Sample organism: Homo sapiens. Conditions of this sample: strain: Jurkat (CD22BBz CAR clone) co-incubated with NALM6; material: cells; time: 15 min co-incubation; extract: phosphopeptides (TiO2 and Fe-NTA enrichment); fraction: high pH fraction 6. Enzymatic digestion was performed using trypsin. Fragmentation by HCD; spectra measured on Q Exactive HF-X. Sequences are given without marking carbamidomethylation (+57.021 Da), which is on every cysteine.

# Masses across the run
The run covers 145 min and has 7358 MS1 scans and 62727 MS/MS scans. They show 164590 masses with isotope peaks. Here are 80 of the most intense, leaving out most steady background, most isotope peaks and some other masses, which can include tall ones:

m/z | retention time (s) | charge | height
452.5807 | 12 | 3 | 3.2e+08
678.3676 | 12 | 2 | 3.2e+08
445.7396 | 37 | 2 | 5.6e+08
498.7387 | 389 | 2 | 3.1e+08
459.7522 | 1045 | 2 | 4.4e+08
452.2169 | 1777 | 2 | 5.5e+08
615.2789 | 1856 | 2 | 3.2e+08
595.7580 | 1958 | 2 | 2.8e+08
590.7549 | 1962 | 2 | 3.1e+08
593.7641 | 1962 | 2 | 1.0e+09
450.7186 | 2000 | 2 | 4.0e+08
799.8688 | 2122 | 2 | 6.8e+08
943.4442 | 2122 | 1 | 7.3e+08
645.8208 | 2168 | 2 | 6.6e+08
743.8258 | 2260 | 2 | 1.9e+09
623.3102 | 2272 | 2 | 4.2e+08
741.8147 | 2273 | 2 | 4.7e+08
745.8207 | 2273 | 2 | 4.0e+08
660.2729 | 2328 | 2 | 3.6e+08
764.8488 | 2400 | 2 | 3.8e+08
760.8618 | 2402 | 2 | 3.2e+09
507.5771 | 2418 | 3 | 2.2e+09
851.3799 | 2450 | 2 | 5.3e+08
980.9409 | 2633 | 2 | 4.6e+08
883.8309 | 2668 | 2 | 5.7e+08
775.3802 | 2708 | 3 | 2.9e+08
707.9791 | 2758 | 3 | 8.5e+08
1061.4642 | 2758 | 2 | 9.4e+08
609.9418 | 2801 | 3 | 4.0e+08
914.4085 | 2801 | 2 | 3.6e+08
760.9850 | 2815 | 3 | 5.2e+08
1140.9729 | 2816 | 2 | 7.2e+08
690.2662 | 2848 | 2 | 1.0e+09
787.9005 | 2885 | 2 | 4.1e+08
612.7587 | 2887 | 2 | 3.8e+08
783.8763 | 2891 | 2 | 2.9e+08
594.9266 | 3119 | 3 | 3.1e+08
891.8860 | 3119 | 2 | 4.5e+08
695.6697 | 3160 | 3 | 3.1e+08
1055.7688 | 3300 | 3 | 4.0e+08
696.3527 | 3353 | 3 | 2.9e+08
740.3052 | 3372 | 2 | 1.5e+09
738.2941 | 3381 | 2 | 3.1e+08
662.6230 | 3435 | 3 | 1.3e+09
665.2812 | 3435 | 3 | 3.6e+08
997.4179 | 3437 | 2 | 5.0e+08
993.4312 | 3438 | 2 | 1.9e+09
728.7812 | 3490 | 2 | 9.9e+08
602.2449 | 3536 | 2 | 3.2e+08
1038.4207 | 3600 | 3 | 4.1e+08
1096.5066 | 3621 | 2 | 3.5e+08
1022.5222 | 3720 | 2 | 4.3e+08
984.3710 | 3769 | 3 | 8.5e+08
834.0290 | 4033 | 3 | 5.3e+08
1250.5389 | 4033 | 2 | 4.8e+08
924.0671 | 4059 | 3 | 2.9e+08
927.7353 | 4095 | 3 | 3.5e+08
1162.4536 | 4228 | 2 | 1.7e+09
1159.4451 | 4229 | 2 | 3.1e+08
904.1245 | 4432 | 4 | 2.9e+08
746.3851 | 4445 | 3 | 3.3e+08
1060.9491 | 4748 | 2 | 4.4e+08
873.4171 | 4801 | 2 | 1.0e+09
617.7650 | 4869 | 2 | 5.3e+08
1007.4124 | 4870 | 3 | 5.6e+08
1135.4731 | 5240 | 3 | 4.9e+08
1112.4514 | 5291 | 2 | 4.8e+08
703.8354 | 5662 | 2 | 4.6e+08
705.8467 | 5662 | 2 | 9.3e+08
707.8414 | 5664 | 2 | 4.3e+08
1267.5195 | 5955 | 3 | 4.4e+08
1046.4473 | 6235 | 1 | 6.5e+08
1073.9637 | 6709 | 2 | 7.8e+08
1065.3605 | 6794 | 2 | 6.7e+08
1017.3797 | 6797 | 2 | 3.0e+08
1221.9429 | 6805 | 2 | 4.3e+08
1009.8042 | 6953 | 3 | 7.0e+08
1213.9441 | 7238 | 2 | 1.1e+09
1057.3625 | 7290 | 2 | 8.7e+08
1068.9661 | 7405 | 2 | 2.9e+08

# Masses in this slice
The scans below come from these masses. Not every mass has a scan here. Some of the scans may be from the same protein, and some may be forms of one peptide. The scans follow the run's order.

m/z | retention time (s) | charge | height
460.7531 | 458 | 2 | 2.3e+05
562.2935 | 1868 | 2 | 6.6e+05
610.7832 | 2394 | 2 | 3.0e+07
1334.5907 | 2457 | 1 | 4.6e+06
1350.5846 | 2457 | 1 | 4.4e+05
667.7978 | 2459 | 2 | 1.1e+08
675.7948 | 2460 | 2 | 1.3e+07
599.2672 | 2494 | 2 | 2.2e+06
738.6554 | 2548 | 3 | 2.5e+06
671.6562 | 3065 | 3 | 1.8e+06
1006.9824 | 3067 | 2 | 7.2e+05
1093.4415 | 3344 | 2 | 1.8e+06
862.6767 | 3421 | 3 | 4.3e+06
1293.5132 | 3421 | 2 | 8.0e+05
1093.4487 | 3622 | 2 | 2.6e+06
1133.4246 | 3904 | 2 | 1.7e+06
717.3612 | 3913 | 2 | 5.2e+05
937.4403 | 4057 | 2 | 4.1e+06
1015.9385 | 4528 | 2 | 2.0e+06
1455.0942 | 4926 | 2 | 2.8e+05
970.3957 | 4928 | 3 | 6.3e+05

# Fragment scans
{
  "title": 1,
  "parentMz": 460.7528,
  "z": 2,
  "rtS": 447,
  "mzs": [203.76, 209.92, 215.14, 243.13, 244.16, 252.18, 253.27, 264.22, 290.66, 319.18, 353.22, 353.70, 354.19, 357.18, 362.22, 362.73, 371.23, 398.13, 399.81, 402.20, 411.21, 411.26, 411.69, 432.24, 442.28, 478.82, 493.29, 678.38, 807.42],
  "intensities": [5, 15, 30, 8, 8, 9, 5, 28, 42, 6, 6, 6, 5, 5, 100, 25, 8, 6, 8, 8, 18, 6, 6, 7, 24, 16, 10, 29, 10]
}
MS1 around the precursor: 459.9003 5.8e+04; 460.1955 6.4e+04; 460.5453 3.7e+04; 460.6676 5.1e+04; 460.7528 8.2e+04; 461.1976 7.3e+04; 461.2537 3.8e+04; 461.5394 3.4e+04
Fragment matches: 264.22 (y2), 493.29 (y5), 678.38 (y7), 807.42 (y8), 243.13 (b2), 357.18 (b3), 362.22 (y3-NH3), 215.14 (a2)
Proposed peptide: LENAGGDLK[+4.0251] (prob. 0.99)
From: GMP synthase [glutamine-hydrolyzing] (GMPS, P49915)

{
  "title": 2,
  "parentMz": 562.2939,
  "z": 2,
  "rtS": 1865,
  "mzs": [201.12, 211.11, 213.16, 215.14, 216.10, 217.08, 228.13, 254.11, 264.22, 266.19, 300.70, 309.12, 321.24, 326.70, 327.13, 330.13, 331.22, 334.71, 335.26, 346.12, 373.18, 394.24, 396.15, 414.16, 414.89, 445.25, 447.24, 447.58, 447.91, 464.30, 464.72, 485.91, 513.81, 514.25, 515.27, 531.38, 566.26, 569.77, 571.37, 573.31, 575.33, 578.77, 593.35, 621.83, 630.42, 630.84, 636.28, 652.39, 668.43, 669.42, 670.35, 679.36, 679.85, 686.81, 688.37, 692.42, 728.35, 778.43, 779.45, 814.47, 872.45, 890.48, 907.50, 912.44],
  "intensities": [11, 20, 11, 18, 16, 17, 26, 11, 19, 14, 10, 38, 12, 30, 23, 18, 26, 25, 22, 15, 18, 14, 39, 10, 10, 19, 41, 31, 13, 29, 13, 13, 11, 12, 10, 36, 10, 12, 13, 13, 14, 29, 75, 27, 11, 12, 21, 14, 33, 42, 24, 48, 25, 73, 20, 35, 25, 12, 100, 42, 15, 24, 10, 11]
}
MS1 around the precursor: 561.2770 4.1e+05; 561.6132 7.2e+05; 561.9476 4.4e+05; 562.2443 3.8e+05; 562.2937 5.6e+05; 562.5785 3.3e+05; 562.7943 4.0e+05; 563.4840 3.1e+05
Fragment matches: 264.22 (y2), 335.26 (y3), 464.30 (y4), 593.35 (y5), 692.42 (y6), 779.45 (y7), 907.50 (y8), 217.08 (b2), 575.33 (y5-H2O), 890.48 (y8-NH3), 445.25 (y8-H2O^2), 327.13 (b3-H2O), 414.16 (b4-H2O), 330.13 (internal EEA)
Proposed peptide: ESQSVEEALK[+4.0251] (prob. 0.99)
From: GMP synthase [glutamine-hydrolyzing] (GMPS, P49915)

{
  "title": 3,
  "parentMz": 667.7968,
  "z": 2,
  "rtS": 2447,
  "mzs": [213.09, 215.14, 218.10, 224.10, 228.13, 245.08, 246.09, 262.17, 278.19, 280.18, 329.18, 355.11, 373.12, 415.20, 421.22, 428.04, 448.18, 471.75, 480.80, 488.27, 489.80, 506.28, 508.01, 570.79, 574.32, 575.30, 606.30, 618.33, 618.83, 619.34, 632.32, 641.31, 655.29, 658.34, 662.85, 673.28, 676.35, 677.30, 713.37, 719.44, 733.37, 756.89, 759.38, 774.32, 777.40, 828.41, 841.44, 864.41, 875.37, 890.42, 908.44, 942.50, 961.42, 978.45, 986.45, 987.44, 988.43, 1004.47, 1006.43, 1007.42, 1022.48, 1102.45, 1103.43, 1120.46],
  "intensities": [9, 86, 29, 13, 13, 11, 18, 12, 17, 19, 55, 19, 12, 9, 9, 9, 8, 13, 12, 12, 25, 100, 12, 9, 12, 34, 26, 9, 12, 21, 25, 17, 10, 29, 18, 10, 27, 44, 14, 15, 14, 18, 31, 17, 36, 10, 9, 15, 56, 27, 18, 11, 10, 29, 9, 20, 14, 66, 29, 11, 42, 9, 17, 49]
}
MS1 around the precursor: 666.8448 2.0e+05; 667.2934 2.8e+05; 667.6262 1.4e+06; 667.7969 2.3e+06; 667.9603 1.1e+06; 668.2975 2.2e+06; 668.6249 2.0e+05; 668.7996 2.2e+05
Fragment matches: 280.18 (y2), 506.28 (y4), 673.28 (y5), 774.32 (y6), 875.37 (y7), 1120.46 (y9), 215.14 (b2), 329.18 (b3), 262.17 (y2-H2O), 488.27 (y4-H2O), 575.30 (y5-H3PO4), 676.35 (y6-H3PO4), 777.40 (y7-H3PO4), 908.44 (y8-H3PO4), 1022.48 (y9-H3PO4), 1102.45 (y9-H2O), 1103.43 (y9-NH3), 218.10 (internal NM-CO), 228.13 (internal LN), 246.09 (internal NM), 448.18 (internal NMTT)
Proposed peptide: TLNMTTS[+79.9663]PEEK[+4.0251] (prob. 0.99)
From: GMP synthase [glutamine-hydrolyzing] (GMPS, P49915)

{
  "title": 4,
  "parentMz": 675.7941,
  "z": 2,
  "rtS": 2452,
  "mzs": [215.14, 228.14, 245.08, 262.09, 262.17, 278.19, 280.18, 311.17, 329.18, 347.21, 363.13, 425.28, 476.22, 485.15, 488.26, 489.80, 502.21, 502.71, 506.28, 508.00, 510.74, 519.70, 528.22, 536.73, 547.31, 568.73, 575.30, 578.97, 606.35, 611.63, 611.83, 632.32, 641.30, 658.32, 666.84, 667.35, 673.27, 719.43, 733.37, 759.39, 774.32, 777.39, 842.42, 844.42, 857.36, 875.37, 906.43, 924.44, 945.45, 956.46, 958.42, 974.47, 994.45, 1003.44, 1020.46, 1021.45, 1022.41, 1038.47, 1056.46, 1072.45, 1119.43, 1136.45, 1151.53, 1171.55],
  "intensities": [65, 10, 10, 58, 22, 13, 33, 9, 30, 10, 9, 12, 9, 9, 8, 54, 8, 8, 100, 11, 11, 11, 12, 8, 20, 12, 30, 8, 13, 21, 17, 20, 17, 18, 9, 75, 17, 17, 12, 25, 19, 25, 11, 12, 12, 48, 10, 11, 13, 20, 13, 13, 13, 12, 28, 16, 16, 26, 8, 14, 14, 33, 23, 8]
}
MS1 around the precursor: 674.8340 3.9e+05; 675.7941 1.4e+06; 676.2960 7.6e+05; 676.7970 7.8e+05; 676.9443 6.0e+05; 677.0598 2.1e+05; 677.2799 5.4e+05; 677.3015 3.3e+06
Against scan 3, this peptide measures about 15.99 Da heavier. Recurring here: that scan's b2, b3, y2, y4, y5, y6 and y7. Shifted by that mass: that scan's y9 to 1136.45.
Fragment matches: 280.18 (y2), 506.28 (y4), 673.27 (y5), 774.32 (y6), 875.37 (y7), 1022.41 (y8), 1136.45 (y9), 568.73 (y9^2), 215.14 (b2), 329.18 (b3), 476.22 (b4), 262.17 (y2-H2O), 488.26 (y4-H2O), 575.30 (y5-H3PO4), 777.39 (y7-H3PO4), 857.36 (y7-H2O), 924.44 (y8-H3PO4), 502.71 (y8-H2O^2), 1038.47 (y9-H3PO4), 1072.45 (y9-CH4SO), 1119.43 (y9-NH3), 536.73 (y9-CH4SO^2), 311.17 (b3-H2O), 228.14 (internal LN), 262.09 (internal NM[+15.9949]), 363.13 (internal NM[+15.9949]T)
Proposed peptide: TLNM[+15.9949]TTS[+79.9663]PEEK[+4.0251] (prob. 0.99)
From: GMP synthase [glutamine-hydrolyzing] (GMPS, P49915)

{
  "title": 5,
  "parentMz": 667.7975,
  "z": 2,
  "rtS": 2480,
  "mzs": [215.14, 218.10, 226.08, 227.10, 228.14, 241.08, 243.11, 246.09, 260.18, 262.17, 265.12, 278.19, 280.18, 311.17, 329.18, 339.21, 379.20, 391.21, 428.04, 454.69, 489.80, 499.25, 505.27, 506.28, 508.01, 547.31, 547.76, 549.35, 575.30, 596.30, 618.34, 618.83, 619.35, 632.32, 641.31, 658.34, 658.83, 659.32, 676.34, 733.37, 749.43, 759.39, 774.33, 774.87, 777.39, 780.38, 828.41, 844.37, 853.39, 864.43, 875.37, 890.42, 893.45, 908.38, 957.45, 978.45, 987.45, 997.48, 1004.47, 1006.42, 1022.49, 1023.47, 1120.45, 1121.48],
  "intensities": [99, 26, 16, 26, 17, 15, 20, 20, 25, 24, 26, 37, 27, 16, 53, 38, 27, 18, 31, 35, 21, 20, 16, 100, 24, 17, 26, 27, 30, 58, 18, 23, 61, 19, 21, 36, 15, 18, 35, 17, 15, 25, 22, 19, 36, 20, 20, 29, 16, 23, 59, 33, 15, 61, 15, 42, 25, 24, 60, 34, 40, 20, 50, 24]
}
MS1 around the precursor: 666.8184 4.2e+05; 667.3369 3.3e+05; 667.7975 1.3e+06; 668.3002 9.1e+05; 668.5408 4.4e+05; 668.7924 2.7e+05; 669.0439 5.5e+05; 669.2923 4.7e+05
The same precursor as scan 3. The peaks in common include scan 3's b2, b3, y2, y4, y6, y7 and y9.
Fragment matches: 280.18 (y2), 506.28 (y4), 774.33 (y6), 875.37 (y7), 1120.45 (y9), 215.14 (b2), 329.18 (b3), 262.17 (y2-H2O), 391.21 (y3-H2O), 575.30 (y5-H3PO4), 676.34 (y6-H3PO4), 777.39 (y7-H3PO4), 1022.49 (y9-H3PO4), 311.17 (b3-H2O)
Proposed peptide: TLNMTTS[+79.9663]PEEK[+4.0251] (prob. 0.98)
From: GMP synthase [glutamine-hydrolyzing] (GMPS, P49915)

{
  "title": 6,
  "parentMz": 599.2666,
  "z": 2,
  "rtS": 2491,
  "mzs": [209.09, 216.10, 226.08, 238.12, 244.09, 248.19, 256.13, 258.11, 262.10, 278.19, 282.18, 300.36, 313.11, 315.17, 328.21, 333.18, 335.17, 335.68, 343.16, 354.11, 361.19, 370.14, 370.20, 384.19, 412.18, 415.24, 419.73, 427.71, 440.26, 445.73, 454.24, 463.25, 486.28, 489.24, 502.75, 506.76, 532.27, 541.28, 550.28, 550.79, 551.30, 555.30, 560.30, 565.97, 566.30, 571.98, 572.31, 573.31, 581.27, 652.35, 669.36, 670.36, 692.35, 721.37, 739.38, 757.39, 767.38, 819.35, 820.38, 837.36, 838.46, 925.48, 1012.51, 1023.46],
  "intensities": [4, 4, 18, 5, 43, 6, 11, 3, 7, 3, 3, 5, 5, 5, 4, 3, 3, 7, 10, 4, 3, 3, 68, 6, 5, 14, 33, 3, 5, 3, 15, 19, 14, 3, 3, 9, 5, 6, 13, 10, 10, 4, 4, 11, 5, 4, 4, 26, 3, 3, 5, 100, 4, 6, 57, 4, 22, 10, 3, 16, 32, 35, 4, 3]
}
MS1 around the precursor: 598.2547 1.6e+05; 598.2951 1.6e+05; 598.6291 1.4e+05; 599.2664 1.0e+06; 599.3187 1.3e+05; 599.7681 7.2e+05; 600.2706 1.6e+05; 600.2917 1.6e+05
Fragment matches: 328.21 (y2), 415.24 (y3), 486.28 (y4), 573.31 (y5), 670.36 (y6), 335.68 (y6^2), 837.36 (y7), 1023.46 (y9), 262.10 (b3), 555.30 (y5-H2O), 652.35 (y6-H2O), 739.38 (y7-H3PO4), 819.35 (y7-H2O), 370.20 (y7-H3PO4^2), 838.46 (y8-H3PO4), 419.73 (y8-H3PO4^2), 925.48 (y9-H3PO4), 463.25 (y9-H3PO4^2), 1012.51 (y10-H3PO4), 506.76 (y10-H3PO4^2), 244.09 (b3-H2O), 343.16 (b4-H2O), 550.28 (prec-H3PO4^2), 238.12 (internal PSA-H2O), 256.13 (internal PSA), 354.11 (internal SVS[+79.9663])
Proposed peptide: SSSVS[+79.9663]PSASFR[+6.0201] (prob. 0.99)
From: Transducin-like enhancer protein 4 (TLE4, Q04727)

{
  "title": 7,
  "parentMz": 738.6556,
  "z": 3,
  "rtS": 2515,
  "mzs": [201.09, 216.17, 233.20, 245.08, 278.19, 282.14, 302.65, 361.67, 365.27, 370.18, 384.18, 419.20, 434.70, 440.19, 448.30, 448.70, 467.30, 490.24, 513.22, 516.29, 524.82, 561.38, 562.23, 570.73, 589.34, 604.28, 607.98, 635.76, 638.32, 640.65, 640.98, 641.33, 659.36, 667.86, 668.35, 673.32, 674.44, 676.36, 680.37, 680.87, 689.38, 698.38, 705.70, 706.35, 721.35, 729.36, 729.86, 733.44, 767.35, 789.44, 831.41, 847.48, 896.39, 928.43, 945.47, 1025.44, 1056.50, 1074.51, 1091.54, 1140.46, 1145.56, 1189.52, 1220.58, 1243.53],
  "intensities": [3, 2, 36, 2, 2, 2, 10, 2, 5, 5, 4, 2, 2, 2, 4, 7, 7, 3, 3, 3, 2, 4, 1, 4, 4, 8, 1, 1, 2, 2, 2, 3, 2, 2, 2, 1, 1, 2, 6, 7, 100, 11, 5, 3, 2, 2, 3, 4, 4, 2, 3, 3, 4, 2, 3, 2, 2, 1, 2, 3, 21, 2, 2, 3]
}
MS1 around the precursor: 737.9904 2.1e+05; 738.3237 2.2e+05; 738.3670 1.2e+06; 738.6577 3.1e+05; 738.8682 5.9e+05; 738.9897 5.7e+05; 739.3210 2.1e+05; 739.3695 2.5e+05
Fragment matches: 945.47 (y8), 1074.51 (y9), 1140.46 (b9), 847.48 (y8-H3PO4), 928.43 (y8-NH3), 1056.50 (y9-H2O)
Proposed peptide: CPLYMQSMEEQLDITGS[+79.9663]K[+4.0251] (prob. 0.35); or CPLYMQSMEEQLDIT[+79.9663]GSK[+4.0251] (prob. 0.20)
From: Ras-associating and dilute domain-containing protein (RADIL, Q96JH8), if the peptide is right

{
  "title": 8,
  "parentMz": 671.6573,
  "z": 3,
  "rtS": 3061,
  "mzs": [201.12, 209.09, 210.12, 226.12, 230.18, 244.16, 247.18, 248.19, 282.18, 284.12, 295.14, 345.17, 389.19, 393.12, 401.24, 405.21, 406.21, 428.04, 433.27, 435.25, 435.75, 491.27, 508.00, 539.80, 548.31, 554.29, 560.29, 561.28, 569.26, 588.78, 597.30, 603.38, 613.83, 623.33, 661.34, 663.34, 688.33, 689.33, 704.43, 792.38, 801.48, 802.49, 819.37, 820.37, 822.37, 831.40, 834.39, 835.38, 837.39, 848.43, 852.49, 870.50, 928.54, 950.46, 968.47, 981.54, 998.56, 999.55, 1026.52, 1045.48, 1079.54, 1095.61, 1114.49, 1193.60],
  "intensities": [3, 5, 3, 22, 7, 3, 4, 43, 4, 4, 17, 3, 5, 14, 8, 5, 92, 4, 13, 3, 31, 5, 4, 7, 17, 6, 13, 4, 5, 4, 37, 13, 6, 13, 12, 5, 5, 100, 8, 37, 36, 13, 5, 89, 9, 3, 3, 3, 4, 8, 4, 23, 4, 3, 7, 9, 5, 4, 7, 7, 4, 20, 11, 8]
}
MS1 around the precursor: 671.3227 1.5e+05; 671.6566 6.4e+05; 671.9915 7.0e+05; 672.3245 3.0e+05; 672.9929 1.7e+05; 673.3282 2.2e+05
Fragment matches: 248.19 (y2), 433.27 (y4), 603.38 (y6), 704.43 (y7), 801.48 (y8), 401.24 (y8^2), 968.47 (y9), 1193.60 (y11), 597.30 (y11^2), 406.21 (b4), 560.29 (b6), 689.33 (b7), 345.17 (b7^2), 820.37 (b8), 1045.48 (b10), 230.18 (y2-H2O), 870.50 (y9-H3PO4), 950.46 (y9-H2O), 435.75 (y9-H3PO4^2), 998.56 (y10-H3PO4), 1095.61 (y11-H3PO4), 548.31 (y11-H3PO4^2), 588.78 (y11-NH3^2), 613.83 (y12-H3PO4^2), 389.19 (b4-NH3), 834.39 (b17-H3PO4^2), 661.34 (a7), 792.38 (a8), 226.12 (internal PQ), 284.12 (internal PGE), 393.12 (internal PQS[+79.9663]), 554.29 (internal PTGLGQ)
Proposed peptide: R[+6.0201]AGDPGEMPQS[+79.9663]PTGLGQPK[+4.0251] (prob. 0.99)
From: Bromodomain adjacent to zinc finger domain protein 2A (BAZ2A, Q9UIF9)

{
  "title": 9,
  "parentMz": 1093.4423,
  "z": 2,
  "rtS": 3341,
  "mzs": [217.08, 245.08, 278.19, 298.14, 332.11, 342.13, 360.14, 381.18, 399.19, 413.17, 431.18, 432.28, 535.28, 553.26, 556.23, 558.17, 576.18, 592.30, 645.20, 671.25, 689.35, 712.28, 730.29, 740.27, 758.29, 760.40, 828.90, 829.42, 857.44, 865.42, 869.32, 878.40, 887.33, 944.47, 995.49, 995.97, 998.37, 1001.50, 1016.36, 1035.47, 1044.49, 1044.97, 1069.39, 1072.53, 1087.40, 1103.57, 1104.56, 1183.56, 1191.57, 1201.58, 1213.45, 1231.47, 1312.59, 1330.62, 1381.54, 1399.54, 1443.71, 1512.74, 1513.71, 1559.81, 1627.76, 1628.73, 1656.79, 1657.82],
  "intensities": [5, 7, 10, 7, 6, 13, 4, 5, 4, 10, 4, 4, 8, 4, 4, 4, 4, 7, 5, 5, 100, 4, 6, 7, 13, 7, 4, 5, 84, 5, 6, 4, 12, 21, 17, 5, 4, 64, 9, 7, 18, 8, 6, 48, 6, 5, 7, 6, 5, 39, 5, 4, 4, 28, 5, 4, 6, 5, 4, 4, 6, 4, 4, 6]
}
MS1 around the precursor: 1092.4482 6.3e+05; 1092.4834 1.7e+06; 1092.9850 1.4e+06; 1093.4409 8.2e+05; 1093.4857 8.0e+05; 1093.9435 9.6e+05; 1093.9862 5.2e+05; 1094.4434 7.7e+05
Fragment matches: 278.19 (y2), 535.28 (y4), 592.30 (y5), 689.35 (y6), 760.40 (y7), 857.44 (y8), 944.47 (y9), 1001.50 (y10), 1072.53 (y11), 1201.58 (y12), 1330.62 (y13), 1443.71 (y14), 217.08 (b2), 332.11 (b3), 576.18 (b5), 1183.56 (y12-H2O), 1627.76 (y16-H3PO4), 558.17 (b5-H2O), 645.20 (b6-H3PO4), 758.29 (b7-H3PO4), 887.33 (b8-H3PO4), 1016.36 (b9-H3PO4), 1087.40 (b10-H3PO4), 1231.47 (b12-H3PO4), 1399.54 (b14-H3PO4), 245.08 (internal ED)
Proposed peptide: SEDEDS[+79.9663]LEEAGSPAPGPCPR[+6.0201] (prob. 0.99)
From: Kelch domain-containing protein 4 (KLHDC4, Q8TBB5)

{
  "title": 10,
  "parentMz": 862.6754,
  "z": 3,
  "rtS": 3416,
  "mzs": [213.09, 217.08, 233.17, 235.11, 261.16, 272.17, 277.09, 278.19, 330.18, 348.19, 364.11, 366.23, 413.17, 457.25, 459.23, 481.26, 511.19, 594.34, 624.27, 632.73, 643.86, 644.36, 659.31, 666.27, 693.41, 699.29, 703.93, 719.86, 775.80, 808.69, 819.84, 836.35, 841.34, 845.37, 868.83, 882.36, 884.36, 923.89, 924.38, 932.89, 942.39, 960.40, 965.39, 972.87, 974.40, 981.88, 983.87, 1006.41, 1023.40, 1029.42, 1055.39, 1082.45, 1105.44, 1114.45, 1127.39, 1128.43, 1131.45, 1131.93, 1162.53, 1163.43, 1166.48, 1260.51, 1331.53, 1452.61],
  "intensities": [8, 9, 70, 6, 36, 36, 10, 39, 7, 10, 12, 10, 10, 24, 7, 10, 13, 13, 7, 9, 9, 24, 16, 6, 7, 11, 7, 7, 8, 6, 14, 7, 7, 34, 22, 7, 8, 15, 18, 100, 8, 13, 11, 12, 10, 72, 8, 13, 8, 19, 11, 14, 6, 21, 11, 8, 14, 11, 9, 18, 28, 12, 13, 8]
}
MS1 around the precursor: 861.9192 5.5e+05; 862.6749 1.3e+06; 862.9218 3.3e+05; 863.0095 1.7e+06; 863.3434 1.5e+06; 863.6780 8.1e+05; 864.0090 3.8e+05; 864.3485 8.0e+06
Fragment matches: 457.25 (y3), 659.31 (y5), 845.37 (y7), 960.40 (y8), 1127.39 (y9), 632.73 (y10^2), 775.80 (y13^2), 868.83 (y15^2), 981.88 (y17^2), 1055.39 (y18^2), 1163.43 (y20^2), 261.16 (b2), 348.19 (b3), 624.27 (b5), 942.39 (y8-H2O), 1029.42 (y9-H3PO4), 1166.48 (y10-H3PO4), 1452.61 (y13-H3PO4), 819.84 (y15-H3PO4^2), 884.36 (y16-H3PO4^2), 932.89 (y17-H3PO4^2), 972.87 (y17-H2O^2), 1006.41 (y18-H3PO4^2), 1023.40 (y18-CH4SO^2), 1114.45 (y20-H3PO4^2), 330.18 (b3-H2O), 459.23 (b4-H2O), 233.17 (a2), 841.34 (prec-CH4SO^3), 217.08 (internal SE), 235.11 (internal FS), 277.09 (internal EM[+15.9949]), 413.17 (internal PEGE), 511.19 (internal FSEM[+15.9949])
Proposed peptide: IFSEM[+15.9949]PEGESAQHS[+79.9663]DGESDFER[+6.0201] (prob. 0.99)
From: Zinc finger and SCAN domain-containing protein 2 (ZSCAN2, Q7Z7L9)

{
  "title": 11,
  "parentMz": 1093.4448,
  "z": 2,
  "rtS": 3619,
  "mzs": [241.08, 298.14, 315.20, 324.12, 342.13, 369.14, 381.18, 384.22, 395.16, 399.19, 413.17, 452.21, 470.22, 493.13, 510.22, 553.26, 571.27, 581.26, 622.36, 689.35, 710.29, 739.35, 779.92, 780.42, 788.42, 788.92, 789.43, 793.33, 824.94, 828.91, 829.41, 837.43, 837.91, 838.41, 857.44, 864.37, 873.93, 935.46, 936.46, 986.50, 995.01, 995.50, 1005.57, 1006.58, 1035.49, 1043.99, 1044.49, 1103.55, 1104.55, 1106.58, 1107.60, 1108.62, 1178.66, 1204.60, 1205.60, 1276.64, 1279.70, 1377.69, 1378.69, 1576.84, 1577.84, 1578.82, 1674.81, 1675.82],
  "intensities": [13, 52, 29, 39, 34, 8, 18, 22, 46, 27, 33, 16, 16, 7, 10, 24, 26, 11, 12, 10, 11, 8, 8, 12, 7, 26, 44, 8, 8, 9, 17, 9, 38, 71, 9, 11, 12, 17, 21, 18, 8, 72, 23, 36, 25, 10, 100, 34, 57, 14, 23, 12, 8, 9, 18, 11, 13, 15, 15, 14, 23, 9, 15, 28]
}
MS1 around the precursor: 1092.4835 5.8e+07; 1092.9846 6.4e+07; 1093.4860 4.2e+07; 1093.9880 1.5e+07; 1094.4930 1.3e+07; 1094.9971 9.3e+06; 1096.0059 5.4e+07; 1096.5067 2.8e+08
Fragment matches: 689.35 (y6), 857.44 (y8)
Proposed peptide: S[+79.9663]EDEDSLEEAGSPAPGPCPR[+6.0201] (prob. 0.25); or SEDEDSLEEAGS[+79.9663]PAPGPCPR[+6.0201] (prob. 0.15)
From: Kelch domain-containing protein 4 (KLHDC4, Q8TBB5), if the peptide is right

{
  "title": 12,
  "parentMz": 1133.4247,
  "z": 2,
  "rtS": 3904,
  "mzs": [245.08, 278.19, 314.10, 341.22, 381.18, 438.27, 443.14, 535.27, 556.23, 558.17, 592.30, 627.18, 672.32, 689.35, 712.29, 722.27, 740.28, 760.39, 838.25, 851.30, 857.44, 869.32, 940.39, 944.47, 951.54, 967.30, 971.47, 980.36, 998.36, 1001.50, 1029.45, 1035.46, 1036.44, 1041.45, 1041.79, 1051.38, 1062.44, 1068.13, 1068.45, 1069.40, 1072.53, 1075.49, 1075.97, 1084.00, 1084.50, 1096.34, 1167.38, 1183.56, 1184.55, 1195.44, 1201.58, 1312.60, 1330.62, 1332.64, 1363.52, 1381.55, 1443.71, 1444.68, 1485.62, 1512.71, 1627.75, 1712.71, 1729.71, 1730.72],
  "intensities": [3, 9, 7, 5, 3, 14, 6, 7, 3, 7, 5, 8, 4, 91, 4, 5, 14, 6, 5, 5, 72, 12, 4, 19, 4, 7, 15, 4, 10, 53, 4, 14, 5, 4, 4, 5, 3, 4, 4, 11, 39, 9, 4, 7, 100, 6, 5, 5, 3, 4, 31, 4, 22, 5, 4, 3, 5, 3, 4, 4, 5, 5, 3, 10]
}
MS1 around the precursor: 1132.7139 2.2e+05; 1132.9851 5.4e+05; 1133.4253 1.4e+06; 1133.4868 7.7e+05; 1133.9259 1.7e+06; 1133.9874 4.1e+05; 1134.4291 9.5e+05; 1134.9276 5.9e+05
Relative to scan 9, the neutral mass is about 79.96 Da heavier. The peaks in common include that scan's y7, y8, y9, y10, y11, y12, y13 and y14.
Fragment matches: 278.19 (y2), 535.27 (y4), 592.30 (y5), 689.35 (y6), 760.39 (y7), 857.44 (y8), 944.47 (y9), 1001.50 (y10), 1072.53 (y11), 1201.58 (y12), 1330.62 (y13), 1443.71 (y14), 672.32 (y6-NH3), 1183.56 (y12-H2O), 1184.55 (y12-NH3), 1312.60 (y13-H2O), 1627.75 (y16-H3PO4), 314.10 (b3-H3PO4), 443.14 (b4-H3PO4), 558.17 (b5-H3PO4), 838.25 (b7-H3PO4), 967.30 (b8-H3PO4), 1096.34 (b9-H3PO4), 1167.38 (b10-H3PO4), 245.08 (internal ED)
Proposed peptide: S[+79.9663]EDEDS[+79.9663]LEEAGSPAPGPCPR[+6.0201] (prob. 0.99)
From: Kelch domain-containing protein 4 (KLHDC4, Q8TBB5)

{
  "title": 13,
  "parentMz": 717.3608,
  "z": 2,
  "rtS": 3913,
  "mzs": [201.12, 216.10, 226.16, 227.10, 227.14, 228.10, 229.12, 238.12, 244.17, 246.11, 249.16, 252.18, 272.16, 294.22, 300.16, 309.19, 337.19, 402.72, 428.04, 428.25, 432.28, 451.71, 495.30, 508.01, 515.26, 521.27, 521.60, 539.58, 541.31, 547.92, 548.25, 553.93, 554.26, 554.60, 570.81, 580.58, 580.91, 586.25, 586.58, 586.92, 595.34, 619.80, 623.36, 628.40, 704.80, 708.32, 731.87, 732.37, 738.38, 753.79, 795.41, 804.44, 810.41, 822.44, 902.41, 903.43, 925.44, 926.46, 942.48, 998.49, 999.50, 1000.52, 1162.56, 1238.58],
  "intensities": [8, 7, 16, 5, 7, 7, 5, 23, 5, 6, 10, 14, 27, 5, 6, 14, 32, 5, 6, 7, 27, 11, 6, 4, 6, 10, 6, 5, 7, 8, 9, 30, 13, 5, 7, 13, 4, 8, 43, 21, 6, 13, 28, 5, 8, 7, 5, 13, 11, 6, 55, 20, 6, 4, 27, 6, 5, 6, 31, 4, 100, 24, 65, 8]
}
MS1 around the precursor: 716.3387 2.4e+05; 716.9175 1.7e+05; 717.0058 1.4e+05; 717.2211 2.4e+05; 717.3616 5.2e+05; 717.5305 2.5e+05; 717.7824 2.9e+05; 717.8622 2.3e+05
Fragment matches: 294.22 (y2), 495.30 (y4), 623.36 (y5), 738.38 (y6), 795.41 (y7), 942.48 (y8), 999.50 (y9), 1162.56 (y10), 272.16 (b3), 244.17 (a3)
Proposed peptide: SAIYGFGDQSNLR[+6.0201] (prob. 0.99)
From: Saccharopine dehydrogenase-like oxidoreductase (SCCPDH, Q8NBX0)

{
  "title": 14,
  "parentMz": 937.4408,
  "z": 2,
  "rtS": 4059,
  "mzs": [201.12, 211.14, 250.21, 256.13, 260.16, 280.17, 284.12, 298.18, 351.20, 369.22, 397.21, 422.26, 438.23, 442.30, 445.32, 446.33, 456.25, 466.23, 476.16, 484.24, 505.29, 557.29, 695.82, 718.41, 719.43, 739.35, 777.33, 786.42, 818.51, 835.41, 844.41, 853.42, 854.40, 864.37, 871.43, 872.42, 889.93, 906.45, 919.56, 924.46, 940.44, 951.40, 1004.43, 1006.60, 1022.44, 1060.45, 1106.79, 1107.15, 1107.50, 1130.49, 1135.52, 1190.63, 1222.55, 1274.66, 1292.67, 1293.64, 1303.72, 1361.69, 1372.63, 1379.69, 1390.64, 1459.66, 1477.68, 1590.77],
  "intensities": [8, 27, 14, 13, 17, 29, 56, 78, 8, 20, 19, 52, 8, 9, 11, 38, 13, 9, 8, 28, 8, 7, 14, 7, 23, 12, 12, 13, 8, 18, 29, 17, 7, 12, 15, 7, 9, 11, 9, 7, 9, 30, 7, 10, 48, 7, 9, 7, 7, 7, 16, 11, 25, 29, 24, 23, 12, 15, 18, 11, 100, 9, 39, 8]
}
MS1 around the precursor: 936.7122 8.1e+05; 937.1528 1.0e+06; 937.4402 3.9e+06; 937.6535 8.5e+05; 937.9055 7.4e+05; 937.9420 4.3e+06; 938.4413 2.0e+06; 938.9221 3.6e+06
Fragment matches: 422.26 (y4), 864.37 (y8), 951.40 (y9), 1022.44 (y10), 1135.52 (y11), 1222.55 (y12), 1390.64 (y14), 695.82 (y14^2), 1477.68 (y15), 739.35 (y15^2), 1590.77 (y16), 844.41 (y17^2), 284.12 (b3), 397.21 (b4), 484.24 (b5), 505.29 (y5-H3PO4), 853.42 (y9-H3PO4), 924.46 (y10-H3PO4), 1004.43 (y10-H2O), 1292.67 (y14-H3PO4), 1372.63 (y14-H2O), 1379.69 (y15-H3PO4), 1459.66 (y15-H2O), 835.41 (y17-H2O^2), 466.23 (b5-H2O), 256.13 (a3), 369.22 (a4), 456.25 (a5), 201.12 (internal IS), 211.14 (internal PI), 280.17 (internal PIS-H2O), 298.18 (internal PIS)
Proposed peptide: DAPISPASIASSSST[+79.9663]PSSK[+4.0251] (prob. 0.85); or DAPISPASIASSSS[+79.9663]TPSSK[+4.0251] (prob. 0.05)
From: Transducin-like enhancer protein 4 (TLE4, Q04727)

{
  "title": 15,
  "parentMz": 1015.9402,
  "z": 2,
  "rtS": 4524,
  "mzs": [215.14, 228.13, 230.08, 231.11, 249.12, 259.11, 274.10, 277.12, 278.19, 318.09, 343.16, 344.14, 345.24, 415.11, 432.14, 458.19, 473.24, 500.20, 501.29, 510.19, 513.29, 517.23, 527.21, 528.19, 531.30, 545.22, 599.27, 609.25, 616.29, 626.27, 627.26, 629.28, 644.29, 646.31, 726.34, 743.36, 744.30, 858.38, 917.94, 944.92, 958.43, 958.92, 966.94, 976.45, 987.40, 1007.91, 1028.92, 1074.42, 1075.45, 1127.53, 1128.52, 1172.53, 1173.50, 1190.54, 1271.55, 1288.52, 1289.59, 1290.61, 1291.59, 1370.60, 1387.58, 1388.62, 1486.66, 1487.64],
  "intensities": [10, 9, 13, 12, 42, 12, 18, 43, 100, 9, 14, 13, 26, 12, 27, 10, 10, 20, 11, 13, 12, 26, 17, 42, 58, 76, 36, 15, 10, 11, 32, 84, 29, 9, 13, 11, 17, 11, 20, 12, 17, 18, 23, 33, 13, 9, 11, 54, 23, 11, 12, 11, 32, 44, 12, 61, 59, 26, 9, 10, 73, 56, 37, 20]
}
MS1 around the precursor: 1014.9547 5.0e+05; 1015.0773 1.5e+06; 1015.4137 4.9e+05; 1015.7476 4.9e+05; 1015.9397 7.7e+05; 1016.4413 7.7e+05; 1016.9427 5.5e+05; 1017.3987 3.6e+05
Fragment matches: 278.19 (y2), 629.28 (y5), 744.30 (y6), 987.40 (y8), 1074.42 (y9), 1173.50 (y10), 1288.52 (y11), 1387.58 (y12), 1486.66 (y13), 318.09 (b3), 432.14 (b4), 545.22 (b5), 644.29 (b6), 743.36 (b7), 858.38 (b8), 531.30 (y5-H3PO4), 976.45 (y9-H3PO4), 1190.54 (y11-H3PO4), 415.11 (b4-NH3), 527.21 (b5-H2O), 528.19 (b5-NH3), 626.27 (b6-H2O), 627.26 (b6-NH3), 726.34 (b7-NH3), 517.23 (a5), 616.29 (a6), 966.94 (prec-H3PO4^2), 228.13 (internal NL), 230.08 (internal DN), 343.16 (internal DNL), 458.19 (internal DDNL)
Proposed peptide: SDDNLVVDVSNEDPSS[+79.9663]PR[+6.0201] (prob. 0.95); or SDDNLVVDVSNEDPS[+79.9663]SPR[+6.0201] (prob. 0.05)
From: Transducin-like enhancer protein 4 (TLE4, Q04727) (or a close relative)

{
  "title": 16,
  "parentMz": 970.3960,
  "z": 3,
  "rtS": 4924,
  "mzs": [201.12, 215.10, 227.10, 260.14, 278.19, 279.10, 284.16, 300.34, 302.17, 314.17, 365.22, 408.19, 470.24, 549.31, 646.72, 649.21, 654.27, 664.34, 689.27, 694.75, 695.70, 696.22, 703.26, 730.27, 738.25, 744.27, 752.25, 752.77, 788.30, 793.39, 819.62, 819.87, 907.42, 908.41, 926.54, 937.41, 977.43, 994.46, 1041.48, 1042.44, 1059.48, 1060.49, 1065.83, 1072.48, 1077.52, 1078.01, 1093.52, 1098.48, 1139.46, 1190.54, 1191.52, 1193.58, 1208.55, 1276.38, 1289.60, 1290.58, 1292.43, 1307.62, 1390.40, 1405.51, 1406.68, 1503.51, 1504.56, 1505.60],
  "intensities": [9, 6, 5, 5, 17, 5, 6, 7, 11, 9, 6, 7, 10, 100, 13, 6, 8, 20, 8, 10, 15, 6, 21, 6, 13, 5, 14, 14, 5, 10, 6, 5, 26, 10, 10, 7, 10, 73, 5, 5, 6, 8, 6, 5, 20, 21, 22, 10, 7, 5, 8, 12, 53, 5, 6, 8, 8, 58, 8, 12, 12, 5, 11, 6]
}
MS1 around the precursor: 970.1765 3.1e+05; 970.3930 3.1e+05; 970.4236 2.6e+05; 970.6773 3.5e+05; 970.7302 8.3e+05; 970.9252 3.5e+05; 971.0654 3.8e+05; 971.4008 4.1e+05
Fragment matches: 278.19 (y2), 365.22 (y3), 549.31 (y5), 664.34 (y6), 793.39 (y7), 907.42 (y8), 994.46 (y9), 1093.52 (y10), 1208.55 (y11), 1307.62 (y12), 1406.68 (y13), 279.10 (b2), 1276.38 (b10), 1390.40 (b11), 695.70 (b11^2), 752.25 (b12^2), 977.43 (y9-NH3), 1190.54 (y11-H2O), 1191.52 (y11-NH3), 1289.60 (y12-H2O), 1290.58 (y12-NH3), 649.21 (b6-H3PO4), 1292.43 (b11-H3PO4), 646.72 (b11-H3PO4^2), 1405.51 (b12-H3PO4), 703.26 (b12-H3PO4^2), 215.10 (internal VD), 314.17 (internal VVD)
Proposed peptide: YDS[+79.9663]DGEK[+4.0251]S[+79.9663]DDNLVVDVSNEDPSSPR[+6.0201] (prob. 0.99)
From: Transducin-like enhancer protein 4 (TLE4, Q04727)

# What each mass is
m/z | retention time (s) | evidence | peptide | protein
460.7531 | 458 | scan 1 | LENAGGDLK[+4.0251] | GMPS
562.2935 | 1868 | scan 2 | ESQSVEEALK[+4.0251] | GMPS
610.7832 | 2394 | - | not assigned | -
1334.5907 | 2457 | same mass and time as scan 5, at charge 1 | TLNMTTS[+79.9663]PEEK[+4.0251] | GMPS
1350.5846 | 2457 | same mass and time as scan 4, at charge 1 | TLNM[+15.9949]TTS[+79.9663]PEEK[+4.0251] | GMPS
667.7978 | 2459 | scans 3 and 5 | TLNMTTS[+79.9663]PEEK[+4.0251] | GMPS
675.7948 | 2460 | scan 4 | TLNM[+15.9949]TTS[+79.9663]PEEK[+4.0251] | GMPS
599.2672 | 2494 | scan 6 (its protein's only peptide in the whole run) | SSSVS[+79.9663]PSASFR[+6.0201] | TLE4 (rests on one peptide)
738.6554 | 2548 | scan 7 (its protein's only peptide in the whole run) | CPLYMQSMEEQLDITGS[+79.9663]K[+4.0251] (only a guess) | RADIL, if the peptide is right (rests on one peptide)
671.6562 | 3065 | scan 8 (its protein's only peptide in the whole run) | R[+6.0201]AGDPGEMPQS[+79.9663]PTGLGQPK[+4.0251] | BAZ2A (rests on one peptide)
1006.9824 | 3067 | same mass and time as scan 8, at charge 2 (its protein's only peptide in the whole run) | R[+6.0201]AGDPGEMPQS[+79.9663]PTGLGQPK[+4.0251] | BAZ2A (rests on one peptide)
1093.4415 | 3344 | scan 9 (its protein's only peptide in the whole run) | SEDEDS[+79.9663]LEEAGSPAPGPCPR[+6.0201] | KLHDC4 (rests on one peptide)
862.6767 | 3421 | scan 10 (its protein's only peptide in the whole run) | IFSEM[+15.9949]PEGESAQHS[+79.9663]DGESDFER[+6.0201] | ZSCAN2 (rests on one peptide)
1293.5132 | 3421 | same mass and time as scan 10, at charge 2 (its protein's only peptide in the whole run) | IFSEM[+15.9949]PEGESAQHS[+79.9663]DGESDFER[+6.0201] | ZSCAN2 (rests on one peptide)
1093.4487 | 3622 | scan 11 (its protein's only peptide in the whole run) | S[+79.9663]EDEDSLEEAGSPAPGPCPR[+6.0201] (only a guess) | KLHDC4, if the peptide is right (rests on one peptide)
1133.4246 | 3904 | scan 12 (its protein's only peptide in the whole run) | S[+79.9663]EDEDS[+79.9663]LEEAGSPAPGPCPR[+6.0201] | KLHDC4 (rests on one peptide)
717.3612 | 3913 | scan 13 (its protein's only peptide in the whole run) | SAIYGFGDQSNLR[+6.0201] | SCCPDH (rests on one peptide)
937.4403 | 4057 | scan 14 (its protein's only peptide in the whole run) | DAPISPASIASSSST[+79.9663]PSSK[+4.0251] (site uncertain) | TLE4 (rests on one peptide)
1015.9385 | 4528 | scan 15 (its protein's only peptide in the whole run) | SDDNLVVDVSNEDPSS[+79.9663]PR[+6.0201] (site uncertain) | TLE4 (or a close relative) (rests on one peptide)
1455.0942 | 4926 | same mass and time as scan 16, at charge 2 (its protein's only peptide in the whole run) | YDS[+79.9663]DGEK[+4.0251]S[+79.9663]DDNLVVDVSNEDPSSPR[+6.0201] | TLE4 (rests on one peptide)
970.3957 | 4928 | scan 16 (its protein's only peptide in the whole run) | YDS[+79.9663]DGEK[+4.0251]S[+79.9663]DDNLVVDVSNEDPSSPR[+6.0201] | TLE4 (rests on one peptide)

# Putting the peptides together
- Scans 1, 2, 3, 4 and 5: 3 peptides of GMP synthase [glutamine-hydrolyzing] (GMPS, P49915). These scans cover residues 10-18, 279-288 and 326-336 of its 693 residues.
- Scans 6, 14, 15 and 16: 4 peptides of Transducin-like enhancer protein 4 (TLE4, Q04727). These scans cover residues 204-214, 243-267 and 288-306 of its 773 residues. 1 of the peptides could also come from a close relative.